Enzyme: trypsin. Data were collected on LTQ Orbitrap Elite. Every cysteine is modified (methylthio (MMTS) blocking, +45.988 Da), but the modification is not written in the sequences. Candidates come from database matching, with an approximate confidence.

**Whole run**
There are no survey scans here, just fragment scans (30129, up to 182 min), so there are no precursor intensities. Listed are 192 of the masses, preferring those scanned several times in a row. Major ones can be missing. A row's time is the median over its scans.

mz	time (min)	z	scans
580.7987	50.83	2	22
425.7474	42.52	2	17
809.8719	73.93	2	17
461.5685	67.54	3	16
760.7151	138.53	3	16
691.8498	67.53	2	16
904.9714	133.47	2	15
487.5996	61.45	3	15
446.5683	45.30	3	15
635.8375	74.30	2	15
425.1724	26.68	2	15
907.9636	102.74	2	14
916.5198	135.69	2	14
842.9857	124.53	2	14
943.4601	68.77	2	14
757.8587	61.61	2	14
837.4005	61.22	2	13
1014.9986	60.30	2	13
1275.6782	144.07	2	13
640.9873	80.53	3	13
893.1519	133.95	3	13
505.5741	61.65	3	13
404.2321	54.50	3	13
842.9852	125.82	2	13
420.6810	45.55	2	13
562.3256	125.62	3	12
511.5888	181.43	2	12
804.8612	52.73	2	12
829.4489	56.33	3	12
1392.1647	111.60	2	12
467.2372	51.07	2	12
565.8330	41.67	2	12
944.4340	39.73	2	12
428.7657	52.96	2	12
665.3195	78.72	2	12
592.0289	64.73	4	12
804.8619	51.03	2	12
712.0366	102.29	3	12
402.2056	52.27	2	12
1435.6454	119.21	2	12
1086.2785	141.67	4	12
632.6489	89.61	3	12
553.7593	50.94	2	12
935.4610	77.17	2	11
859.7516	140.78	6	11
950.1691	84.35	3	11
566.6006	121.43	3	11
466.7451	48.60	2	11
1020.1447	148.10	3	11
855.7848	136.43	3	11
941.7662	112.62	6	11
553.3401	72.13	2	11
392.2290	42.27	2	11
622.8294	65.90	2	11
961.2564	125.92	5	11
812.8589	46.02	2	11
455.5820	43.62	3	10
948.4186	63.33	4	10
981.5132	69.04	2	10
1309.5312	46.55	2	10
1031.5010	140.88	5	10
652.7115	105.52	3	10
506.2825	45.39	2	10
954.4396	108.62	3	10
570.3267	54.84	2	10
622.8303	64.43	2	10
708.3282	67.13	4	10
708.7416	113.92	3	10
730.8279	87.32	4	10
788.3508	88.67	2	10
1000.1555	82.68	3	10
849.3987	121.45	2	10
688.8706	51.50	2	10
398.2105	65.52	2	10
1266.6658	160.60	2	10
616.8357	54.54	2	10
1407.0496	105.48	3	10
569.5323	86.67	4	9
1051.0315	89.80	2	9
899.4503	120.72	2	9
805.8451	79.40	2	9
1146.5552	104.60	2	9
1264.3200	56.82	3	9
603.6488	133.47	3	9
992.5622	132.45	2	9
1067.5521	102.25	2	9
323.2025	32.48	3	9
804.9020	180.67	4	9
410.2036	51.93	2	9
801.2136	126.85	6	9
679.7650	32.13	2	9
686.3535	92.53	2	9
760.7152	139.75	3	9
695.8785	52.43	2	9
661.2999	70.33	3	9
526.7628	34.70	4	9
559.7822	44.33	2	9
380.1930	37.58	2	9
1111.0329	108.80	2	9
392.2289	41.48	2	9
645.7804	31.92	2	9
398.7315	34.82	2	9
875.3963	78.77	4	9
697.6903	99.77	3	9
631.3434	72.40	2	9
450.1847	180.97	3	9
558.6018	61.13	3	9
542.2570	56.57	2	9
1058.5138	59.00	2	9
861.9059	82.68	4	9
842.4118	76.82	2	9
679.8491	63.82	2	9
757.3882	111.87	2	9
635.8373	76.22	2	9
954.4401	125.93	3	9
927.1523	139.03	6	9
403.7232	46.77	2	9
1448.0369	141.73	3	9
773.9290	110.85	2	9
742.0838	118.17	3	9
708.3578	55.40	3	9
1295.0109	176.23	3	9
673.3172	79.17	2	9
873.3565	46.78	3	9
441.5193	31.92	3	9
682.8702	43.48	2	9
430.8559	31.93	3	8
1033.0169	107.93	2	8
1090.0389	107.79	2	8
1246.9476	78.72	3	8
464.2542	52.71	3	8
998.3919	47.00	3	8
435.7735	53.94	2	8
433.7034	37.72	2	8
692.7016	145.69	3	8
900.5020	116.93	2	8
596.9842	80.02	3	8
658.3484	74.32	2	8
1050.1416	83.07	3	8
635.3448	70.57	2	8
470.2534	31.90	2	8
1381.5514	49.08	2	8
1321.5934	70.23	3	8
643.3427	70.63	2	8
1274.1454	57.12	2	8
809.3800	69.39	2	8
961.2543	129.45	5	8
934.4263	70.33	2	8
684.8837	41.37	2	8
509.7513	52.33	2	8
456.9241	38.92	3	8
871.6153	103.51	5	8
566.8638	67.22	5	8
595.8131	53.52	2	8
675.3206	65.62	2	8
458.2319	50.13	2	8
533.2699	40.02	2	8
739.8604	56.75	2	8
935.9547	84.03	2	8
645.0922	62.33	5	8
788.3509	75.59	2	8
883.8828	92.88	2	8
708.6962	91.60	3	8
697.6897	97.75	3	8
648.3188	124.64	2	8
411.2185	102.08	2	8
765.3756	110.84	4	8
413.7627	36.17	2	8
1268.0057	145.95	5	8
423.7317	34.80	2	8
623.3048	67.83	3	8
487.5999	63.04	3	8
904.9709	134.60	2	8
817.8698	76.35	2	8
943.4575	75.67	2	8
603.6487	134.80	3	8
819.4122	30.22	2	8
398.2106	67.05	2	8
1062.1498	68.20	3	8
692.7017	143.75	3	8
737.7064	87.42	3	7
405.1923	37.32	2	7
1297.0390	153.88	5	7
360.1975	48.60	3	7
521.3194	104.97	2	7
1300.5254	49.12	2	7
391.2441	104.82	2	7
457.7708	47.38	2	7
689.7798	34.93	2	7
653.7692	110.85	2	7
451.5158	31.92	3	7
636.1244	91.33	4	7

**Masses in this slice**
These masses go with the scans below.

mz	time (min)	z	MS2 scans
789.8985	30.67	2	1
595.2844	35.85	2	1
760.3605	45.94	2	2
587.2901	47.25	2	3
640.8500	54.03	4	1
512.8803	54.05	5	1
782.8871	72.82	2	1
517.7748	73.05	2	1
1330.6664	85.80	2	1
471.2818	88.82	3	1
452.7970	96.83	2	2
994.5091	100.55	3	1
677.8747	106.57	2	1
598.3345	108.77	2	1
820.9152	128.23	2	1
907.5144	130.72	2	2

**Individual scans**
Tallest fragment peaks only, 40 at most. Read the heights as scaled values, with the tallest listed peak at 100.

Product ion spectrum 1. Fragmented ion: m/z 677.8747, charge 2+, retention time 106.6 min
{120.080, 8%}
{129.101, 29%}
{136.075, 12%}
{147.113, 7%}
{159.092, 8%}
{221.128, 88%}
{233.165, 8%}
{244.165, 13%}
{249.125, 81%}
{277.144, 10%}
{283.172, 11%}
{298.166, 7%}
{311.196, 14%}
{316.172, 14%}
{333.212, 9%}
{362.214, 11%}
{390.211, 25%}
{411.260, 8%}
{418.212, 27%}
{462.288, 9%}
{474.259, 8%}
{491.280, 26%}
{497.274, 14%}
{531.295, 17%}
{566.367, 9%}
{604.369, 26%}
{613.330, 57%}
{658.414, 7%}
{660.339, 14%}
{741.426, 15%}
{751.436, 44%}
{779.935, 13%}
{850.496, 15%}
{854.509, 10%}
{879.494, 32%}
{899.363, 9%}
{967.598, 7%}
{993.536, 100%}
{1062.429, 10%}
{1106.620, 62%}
Fragment annotation: {"F immonium": 120.08, "y1-H2O": 129.10, "y1": 147.11, "a2": 221.13, "b2": 249.13, "y3": 333.21, "b3": 362.21, "y5-NH3": 474.26, "y5": 491.28, "y9^2": 497.27, "y6": 604.37, "y7": 751.44, "y8": 879.49, "y9": 993.54, "y10": 1106.62}
Candidate: TFINQFLSASVK (0.99)

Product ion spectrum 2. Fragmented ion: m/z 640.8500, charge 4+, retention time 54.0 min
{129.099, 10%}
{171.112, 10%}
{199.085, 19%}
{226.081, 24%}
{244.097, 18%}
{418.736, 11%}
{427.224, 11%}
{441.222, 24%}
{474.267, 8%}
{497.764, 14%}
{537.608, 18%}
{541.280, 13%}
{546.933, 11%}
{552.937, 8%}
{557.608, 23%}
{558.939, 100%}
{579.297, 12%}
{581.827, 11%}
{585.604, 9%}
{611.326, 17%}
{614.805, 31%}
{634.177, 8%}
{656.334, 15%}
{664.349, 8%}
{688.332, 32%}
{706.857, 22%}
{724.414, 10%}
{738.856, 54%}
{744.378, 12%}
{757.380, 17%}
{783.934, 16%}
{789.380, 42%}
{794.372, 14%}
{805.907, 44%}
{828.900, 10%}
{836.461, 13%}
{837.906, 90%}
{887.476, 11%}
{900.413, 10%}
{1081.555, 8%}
Fragment annotation: {"y7^2": 418.74, "b7^2": 441.22, "y8-NH3^2": 474.27, "b8^2": 497.76, "b9^2": 579.30, "y10^2": 581.83, "b11^2": 664.35, "b6": 744.38, "y14^2": 783.93, "y7": 836.46}
Candidate: QTRPFNHLYAVAPTKPHDQLVK (0.90)
Further peaks fit a co-eluting peptide: ENPTTFM[Oxidation]GHYLHEVAR/3 at m/z 639.97, with y5 611.33, y6 724.41, y7 887.48, y9 1081.56

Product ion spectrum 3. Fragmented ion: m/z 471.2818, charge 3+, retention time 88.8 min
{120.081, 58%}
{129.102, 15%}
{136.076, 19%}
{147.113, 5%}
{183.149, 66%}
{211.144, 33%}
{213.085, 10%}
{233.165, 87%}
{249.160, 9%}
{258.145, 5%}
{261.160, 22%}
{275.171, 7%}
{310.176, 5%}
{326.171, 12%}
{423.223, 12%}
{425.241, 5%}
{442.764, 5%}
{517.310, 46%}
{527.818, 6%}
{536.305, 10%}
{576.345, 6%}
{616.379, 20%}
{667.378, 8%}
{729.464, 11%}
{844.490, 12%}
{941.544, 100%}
Fragment annotation: {"F immonium": 120.08, "y1-H2O": 129.10, "y1": 147.11, "int LP-CO": 183.15, "int LP": 211.14, "int PD": 213.09, "a2": 233.17, "y2-NH3": 258.15, "b2": 261.16, "y2": 275.17, "int LPD": 326.17, "int PLPD": 423.22, "int PDLV": 425.24, "y3": 517.31, "y8^2": 527.82, "int PLPDL": 536.31, "y9^2": 576.35, "y4": 616.38, "int PDLVK[GG]": 667.38, "y5": 729.46, "y6": 844.49, "y7": 941.54}
Candidate: FLPLPDLVK[GG]QK (0.90)

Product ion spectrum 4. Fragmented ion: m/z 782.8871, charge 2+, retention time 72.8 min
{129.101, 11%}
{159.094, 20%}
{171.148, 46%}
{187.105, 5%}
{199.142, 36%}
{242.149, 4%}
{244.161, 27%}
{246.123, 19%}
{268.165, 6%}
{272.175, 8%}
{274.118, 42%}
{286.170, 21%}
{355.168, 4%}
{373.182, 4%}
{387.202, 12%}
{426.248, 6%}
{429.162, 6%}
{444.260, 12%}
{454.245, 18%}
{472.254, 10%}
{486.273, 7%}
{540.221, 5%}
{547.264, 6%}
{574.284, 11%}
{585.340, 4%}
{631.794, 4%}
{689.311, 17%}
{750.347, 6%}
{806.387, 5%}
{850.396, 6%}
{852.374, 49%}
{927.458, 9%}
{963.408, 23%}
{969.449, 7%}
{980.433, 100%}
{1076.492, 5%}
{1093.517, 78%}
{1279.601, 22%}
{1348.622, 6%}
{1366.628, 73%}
Fragment annotation: {"y1-H2O": 129.10, "W immonium": 159.09, "a2": 171.15, "b2": 199.14, "int IQ": 242.15, "int SW-CO": 246.12, "b3-H2O": 268.17, "int SW": 274.12, "int SWI": 387.20, "a4": 444.26, "b4-H2O": 454.25, "b4": 472.25, "int VSWI": 486.27, "y9^2": 547.26, "y5": 574.28, "b5": 585.34, "y10-NH3^2": 631.79, "y6": 689.31, "y7": 852.37, "y8-NH3": 963.41, "y8": 980.43, "y9-NH3": 1076.49, "y9": 1093.52, "y10": 1279.60, "y11-H2O": 1348.62, "y11": 1366.63}
Candidate: VVSWIQYDNSEPK (0.99)

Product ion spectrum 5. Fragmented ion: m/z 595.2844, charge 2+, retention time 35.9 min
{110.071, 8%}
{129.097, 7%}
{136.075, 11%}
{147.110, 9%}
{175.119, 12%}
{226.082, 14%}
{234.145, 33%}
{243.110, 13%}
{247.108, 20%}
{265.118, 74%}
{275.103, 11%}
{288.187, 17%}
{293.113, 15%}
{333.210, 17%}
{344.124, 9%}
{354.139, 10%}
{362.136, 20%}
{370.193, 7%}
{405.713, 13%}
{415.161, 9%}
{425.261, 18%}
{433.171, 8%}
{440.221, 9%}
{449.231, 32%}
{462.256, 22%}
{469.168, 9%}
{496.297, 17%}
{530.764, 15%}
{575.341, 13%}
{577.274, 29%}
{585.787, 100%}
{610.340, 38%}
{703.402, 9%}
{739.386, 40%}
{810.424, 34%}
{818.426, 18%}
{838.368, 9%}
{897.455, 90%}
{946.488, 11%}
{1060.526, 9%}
Fragment annotation: {"H immonium": 110.07, "Y immonium": 136.08, "y1": 175.12, "a2": 265.12, "b2-H2O": 275.10, "b2": 293.11, "b3-H2O": 362.14, "y6^2": 370.19, "y7^2": 405.71, "y3": 425.26, "b4-H2O": 433.17, "y8-H2O^2": 440.22, "y8^2": 449.23, "y4": 496.30, "y9^2": 530.76, "y5": 610.34, "y6": 739.39, "y7": 810.42, "y8": 897.46, "y9": 1060.53}
Candidate: EYSAENAHIR (0.99)

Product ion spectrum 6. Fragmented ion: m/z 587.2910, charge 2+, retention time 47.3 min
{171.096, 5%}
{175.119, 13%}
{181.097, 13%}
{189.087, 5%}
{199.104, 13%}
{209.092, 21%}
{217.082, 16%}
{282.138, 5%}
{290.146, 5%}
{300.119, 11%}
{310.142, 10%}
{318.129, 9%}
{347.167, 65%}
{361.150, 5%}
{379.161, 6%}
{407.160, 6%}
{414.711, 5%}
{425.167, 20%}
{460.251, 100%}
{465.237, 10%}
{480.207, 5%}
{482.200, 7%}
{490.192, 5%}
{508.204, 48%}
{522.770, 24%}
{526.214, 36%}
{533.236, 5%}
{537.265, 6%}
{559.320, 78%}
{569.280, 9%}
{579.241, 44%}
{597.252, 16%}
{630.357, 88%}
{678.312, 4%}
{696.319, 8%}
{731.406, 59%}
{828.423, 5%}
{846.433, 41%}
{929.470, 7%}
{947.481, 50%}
Fragment annotation: {"y1": 175.12, "int TD-CO": 189.09, "b2-H2O": 209.09, "int TD": 217.08, "y2": 290.15, "int TDT-H2O": 300.12, "b3-H2O": 310.14, "int TDT": 318.13, "y3": 347.17, "y8-H2O^2": 414.71, "b4-H2O": 425.17, "y4": 460.25, "y9-H2O^2": 465.24, "y10^2": 522.77, "b5-H2O": 526.21, "y5": 559.32, "b6-H2O": 597.25, "y6": 630.36, "b7-H2O": 696.32, "y7": 731.41, "y8-H2O": 828.42, "y8": 846.43, "y9-H2O": 929.47, "y9": 947.48}
Candidate: EPTDTAVLGDR (0.99)

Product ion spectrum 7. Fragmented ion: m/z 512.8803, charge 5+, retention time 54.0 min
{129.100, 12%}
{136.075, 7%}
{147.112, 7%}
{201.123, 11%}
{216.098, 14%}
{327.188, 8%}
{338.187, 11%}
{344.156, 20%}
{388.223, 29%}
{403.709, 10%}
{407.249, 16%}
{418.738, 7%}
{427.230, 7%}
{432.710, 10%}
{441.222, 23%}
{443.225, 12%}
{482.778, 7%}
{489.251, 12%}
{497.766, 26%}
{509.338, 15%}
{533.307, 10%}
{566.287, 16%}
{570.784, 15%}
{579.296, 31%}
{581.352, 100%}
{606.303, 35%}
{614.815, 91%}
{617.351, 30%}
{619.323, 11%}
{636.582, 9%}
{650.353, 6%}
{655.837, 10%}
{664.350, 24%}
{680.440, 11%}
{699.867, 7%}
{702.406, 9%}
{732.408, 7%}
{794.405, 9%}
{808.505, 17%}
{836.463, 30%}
Same neutral mass as scan 2, at another charge and at about the same time. Shared peaks include that scan's b7^2, b8^2, b9^2, b11^2, y7 and y7^2.
Fragment annotation: {"Y immonium": 136.08, "y1": 147.11, "y10^3": 388.22, "y7^2": 418.74, "b7-NH3^2": 432.71, "b7^2": 441.22, "y8^2": 482.78, "b8-NH3^2": 489.25, "b8^2": 497.77, "y9^2": 533.31, "b9-NH3^2": 570.78, "b9^2": 579.30, "b10-NH3^2": 606.30, "b10^2": 614.82, "y11^2": 617.35, "b11-NH3^2": 655.84, "b11^2": 664.35, "b12^2": 699.87, "y13^2": 702.41, "y7": 836.46}
Candidate: QTRPFNHLYAVAPTKPHDQLVK (0.90)

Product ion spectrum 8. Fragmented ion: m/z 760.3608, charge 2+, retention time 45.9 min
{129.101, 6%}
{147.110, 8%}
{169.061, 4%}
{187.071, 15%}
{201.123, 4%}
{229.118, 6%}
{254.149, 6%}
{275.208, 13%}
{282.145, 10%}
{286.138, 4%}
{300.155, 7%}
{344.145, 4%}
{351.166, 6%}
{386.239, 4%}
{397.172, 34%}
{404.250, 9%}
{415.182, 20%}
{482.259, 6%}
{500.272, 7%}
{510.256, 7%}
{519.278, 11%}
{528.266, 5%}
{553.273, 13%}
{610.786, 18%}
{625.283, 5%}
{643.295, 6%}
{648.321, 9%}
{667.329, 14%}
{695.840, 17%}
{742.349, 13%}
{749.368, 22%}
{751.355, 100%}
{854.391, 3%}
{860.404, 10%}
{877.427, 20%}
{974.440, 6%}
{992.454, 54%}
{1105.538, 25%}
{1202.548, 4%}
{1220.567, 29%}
Fragment annotation: {"y1-H2O": 129.10, "y1": 147.11, "b2-H2O": 169.06, "b2": 187.07, "int LD-CO": 201.12, "int LD": 229.12, "y2": 275.21, "b3-H2O": 282.15, "int GLD": 286.14, "b3": 300.16, "int DLD": 344.15, "y3-H2O": 386.24, "b4-H2O": 397.17, "y3": 404.25, "b4": 415.18, "a5": 500.27, "b5-H2O": 510.26, "y4": 519.28, "b5": 528.27, "y9^2": 553.27, "y10^2": 610.79, "b6-H2O": 625.28, "b6": 643.30, "y5": 648.32, "y11^2": 667.33, "y12^2": 695.84, "y6": 749.37, "precursor-H2O^2": 751.36, "b8-H2O": 854.39, "y7-NH3": 860.40, "y7": 877.43, "y8-H2O": 974.44, "y8": 992.45, "y9": 1105.54, "y10-H2O": 1202.55, "y10": 1220.57}
Candidate: EGLDLDQTEDEKK (0.99)

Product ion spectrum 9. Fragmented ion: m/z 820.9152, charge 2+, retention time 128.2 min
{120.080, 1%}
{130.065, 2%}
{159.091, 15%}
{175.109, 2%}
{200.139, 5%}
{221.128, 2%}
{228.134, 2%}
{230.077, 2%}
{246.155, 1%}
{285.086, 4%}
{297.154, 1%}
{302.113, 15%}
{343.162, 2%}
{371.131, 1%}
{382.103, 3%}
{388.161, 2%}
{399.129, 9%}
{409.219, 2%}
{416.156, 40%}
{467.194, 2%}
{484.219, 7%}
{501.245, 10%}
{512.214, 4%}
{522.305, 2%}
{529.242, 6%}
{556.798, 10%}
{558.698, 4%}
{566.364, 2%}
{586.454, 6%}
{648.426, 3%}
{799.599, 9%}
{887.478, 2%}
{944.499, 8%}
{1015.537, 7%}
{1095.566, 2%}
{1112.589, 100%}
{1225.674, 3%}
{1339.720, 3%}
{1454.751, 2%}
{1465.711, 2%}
Fragment annotation: {"F immonium": 120.08, "W immonium": 159.09, "int NL-CO": 200.14, "int NL": 228.13, "int DN": 230.08, "y2": 246.16, "int PAGA": 297.15, "b2": 302.11, "int DNL": 343.16, "a3": 388.16, "b3-NH3": 399.13, "y3": 409.22, "b3": 416.16, "a4": 501.25, "b4-NH3": 512.21, "y4": 522.31, "b4": 529.24, "y10^2": 556.80, "y7": 887.48, "y8": 944.50, "y9": 1015.54, "y10-NH3": 1095.57, "y10": 1112.59, "y11": 1225.67, "y12": 1339.72, "y13": 1454.75}
Candidate: WDNLPAGAFFLYAR (0.99)

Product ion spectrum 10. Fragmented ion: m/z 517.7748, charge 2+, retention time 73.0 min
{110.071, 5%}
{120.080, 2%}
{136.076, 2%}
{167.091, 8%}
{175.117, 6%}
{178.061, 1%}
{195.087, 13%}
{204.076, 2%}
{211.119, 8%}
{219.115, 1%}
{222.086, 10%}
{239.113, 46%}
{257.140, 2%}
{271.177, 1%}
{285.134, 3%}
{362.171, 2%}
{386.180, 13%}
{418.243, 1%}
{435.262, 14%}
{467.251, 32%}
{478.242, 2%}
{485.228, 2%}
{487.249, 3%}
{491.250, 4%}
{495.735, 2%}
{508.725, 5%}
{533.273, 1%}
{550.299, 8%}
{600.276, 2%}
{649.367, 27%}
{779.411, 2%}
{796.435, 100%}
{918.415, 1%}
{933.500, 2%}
Fragment annotation: {"H immonium": 110.07, "F immonium": 120.08, "y1": 175.12, "a2": 211.12, "b2": 239.11, "int HF-CO": 257.14, "y2-NH3": 271.18, "int HF": 285.13, "int FVD": 362.17, "b3": 386.18, "y3-NH3": 418.24, "y7^2": 467.25, "y4-NH3": 533.27, "y4": 550.30, "b5": 600.28, "y5": 649.37, "y6-NH3": 779.41, "y6": 796.44, "y7": 933.50}
Candidate: THFVDFLR (0.99)

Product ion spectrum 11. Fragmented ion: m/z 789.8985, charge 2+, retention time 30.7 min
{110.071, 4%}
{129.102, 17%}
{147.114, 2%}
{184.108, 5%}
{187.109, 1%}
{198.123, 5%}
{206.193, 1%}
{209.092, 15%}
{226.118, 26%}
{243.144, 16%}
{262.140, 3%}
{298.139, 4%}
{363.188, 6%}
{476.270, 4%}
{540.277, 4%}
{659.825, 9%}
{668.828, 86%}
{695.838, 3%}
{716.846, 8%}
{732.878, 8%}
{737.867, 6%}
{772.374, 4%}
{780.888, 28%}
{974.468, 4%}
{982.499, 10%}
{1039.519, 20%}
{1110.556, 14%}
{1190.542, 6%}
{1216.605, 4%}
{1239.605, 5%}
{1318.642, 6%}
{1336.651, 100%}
Fragment annotation: {"H immonium": 110.07, "y1-H2O": 129.10, "y1": 147.11, "b2-NH3": 226.12, "b2": 243.14, "y2": 262.14, "int PEA": 298.14, "y3": 363.19, "y4": 476.27, "b5": 540.28, "y13-H2O^2": 659.83, "y13^2": 668.83, "b14^2": 716.85, "y14^2": 732.88, "precursor-H2O^2": 780.89, "y9": 982.50, "y10": 1039.52, "y11": 1110.56, "b12": 1216.61, "y12": 1239.61, "y13-H2O": 1318.64, "y13": 1336.65}
Candidate: NKPEAGPSQGHLTDK (0.99)

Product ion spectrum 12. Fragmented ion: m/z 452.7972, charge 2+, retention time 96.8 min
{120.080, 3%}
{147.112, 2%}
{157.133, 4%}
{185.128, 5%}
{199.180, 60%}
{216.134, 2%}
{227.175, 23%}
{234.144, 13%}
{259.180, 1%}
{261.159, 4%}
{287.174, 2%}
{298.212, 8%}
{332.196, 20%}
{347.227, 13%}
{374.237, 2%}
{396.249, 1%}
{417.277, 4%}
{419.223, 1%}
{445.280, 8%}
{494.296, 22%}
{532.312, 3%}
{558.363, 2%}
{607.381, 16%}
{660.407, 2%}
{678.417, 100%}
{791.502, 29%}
Fragment annotation: {"F immonium": 120.08, "y1": 147.11, "int LA-CO": 157.13, "int LA": 185.13, "a2": 199.18, "y2-H2O": 216.13, "b2": 227.18, "y2": 234.14, "int IF": 261.16, "b3": 298.21, "int AIF": 332.20, "y3": 347.23, "y7^2": 396.25, "int LAIF": 445.28, "y4": 494.30, "b5": 558.36, "y5": 607.38, "y6-H2O": 660.41, "y6": 678.42, "y7": 791.50}
Candidate: LLAIFLSK (0.99)

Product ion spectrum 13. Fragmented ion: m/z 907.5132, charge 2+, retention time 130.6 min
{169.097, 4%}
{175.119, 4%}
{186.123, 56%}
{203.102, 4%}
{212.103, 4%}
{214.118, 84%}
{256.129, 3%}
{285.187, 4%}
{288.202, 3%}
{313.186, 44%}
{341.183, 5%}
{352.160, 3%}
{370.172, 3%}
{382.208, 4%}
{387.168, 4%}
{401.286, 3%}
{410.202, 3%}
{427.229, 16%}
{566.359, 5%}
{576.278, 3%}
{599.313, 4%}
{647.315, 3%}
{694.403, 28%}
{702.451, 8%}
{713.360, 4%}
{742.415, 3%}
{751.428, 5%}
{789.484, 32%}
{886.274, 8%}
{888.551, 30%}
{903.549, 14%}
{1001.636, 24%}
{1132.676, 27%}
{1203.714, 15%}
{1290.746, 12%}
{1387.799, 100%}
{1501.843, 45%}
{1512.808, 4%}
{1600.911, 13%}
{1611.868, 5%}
Fragment annotation: {"y1": 175.12, "a2": 186.12, "int NP": 212.10, "b2": 214.12, "int PSA": 256.13, "y2": 288.20, "b3": 313.19, "int NPSA": 370.17, "int PSAM": 387.17, "y3": 401.29, "b4-NH3": 410.20, "b4": 427.23, "y13^2": 694.40, "y6": 702.45, "y14-H2O^2": 742.42, "y14^2": 751.43, "y7": 789.48, "y8": 888.55, "y9": 1001.64, "y10": 1132.68, "y11": 1203.71, "y12": 1290.75, "y13": 1387.80, "y14": 1501.84, "y15": 1600.91}
Candidate: NVVNPSAMLVSSTLLLR (0.99)

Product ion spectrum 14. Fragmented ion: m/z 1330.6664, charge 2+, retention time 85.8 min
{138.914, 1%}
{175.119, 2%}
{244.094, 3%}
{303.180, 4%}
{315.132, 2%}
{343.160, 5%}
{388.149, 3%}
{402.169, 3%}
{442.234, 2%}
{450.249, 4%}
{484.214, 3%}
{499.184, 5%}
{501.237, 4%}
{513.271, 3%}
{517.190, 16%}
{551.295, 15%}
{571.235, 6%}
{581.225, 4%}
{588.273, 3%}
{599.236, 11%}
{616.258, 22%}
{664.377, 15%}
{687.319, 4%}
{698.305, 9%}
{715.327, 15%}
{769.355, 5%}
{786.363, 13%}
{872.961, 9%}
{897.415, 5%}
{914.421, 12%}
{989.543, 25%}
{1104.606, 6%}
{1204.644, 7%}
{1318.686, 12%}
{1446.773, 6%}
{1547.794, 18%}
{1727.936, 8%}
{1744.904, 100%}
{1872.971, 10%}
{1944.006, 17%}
Fragment annotation: {"y1": 175.12, "int NE": 244.09, "y2": 303.18, "int ANE": 315.13, "int NEV": 343.16, "b4": 388.15, "int NEVV": 442.23, "y3": 450.25, "b5-H2O": 499.18, "b5": 517.19, "y4": 551.30, "b6-NH3": 599.24, "b6": 616.26, "y5": 664.38, "b7-NH3": 698.31, "b7": 715.33, "b8": 786.36, "y15^2": 872.96, "b9": 914.42, "y8": 989.54, "y10": 1204.64, "y11": 1318.69, "y15": 1744.90, "y16": 1872.97, "y17": 1944.01}
Candidate: DSANEVVAQPVTQ[Deamidated]NTNPEVITFQR selected as M+2 (0.60); DSANEVVAQPVTQN[Deamidated]TNPEVITFQR selected as M+2 (0.15); DSANEVVAQPVTQNTNPEVITFQR selected as M+3 (0.10)
A deamidated peptide is hard to tell from a heavier isotope of the unmodified one.

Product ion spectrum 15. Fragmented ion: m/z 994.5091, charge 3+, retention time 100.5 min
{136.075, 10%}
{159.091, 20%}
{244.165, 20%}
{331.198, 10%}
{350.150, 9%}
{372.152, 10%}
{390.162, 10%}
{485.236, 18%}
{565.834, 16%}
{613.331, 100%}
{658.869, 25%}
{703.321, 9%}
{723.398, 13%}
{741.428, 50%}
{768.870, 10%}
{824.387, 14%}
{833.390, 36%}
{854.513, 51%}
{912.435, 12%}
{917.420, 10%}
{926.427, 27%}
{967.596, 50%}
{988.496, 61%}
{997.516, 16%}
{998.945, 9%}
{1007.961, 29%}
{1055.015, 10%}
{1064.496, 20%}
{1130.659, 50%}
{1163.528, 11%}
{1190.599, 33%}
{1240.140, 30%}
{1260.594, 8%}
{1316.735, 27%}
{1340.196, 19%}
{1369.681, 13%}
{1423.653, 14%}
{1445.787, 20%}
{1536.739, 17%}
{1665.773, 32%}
Fragment annotation: none made
Candidate: no confident match

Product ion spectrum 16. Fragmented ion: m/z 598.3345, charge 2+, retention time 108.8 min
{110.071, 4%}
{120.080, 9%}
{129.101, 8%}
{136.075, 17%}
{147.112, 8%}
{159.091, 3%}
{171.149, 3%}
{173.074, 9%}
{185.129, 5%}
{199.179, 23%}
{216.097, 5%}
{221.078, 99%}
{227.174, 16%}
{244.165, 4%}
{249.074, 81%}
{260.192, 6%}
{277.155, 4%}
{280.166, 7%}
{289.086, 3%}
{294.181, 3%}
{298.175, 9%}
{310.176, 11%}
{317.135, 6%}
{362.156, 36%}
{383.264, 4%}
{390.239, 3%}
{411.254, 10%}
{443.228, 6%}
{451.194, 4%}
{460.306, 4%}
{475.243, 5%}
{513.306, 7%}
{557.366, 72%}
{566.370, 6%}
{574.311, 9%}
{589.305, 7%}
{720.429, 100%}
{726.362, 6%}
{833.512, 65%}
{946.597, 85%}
Fragment annotation: {"y1-H2O": 129.10, "Y immonium": 136.08, "y1": 147.11, "int LL-CO": 199.18, "a2": 221.08, "int LL": 227.17, "b2": 249.07, "y2": 260.19, "int LY": 277.16, "int PSI-H2O": 280.17, "int PSI": 298.18, "b3": 362.16, "int LLY": 390.24, "y4": 460.31, "b4": 475.24, "y5": 557.37, "y6": 720.43, "y7": 833.51, "y8": 946.60}
Candidate: CVLLYPSIIK selected as M+1 (0.99)

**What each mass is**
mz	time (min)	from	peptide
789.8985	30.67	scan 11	NKPEAGPSQGHLTDK
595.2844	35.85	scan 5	EYSAENAHIR
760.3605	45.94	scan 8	EGLDLDQTEDEKK
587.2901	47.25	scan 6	EPTDTAVLGDR
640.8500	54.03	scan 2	QTRPFNHLYAVAPTKPHDQLVK
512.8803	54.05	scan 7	QTRPFNHLYAVAPTKPHDQLVK
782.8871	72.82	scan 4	VVSWIQYDNSEPK
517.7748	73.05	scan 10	THFVDFLR
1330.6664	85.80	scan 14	DSANEVVAQPVTQ[Deamidated]NTNPEVITFQR selected as M+2 (uncertain)
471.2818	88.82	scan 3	FLPLPDLVK[GG]QK
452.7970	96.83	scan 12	LLAIFLSK
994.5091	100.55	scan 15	unassigned
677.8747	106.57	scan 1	TFINQFLSASVK
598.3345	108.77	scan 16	CVLLYPSIIK selected as M+1
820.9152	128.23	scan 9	WDNLPAGAFFLYAR
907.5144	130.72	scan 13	NVVNPSAMLVSSTLLLR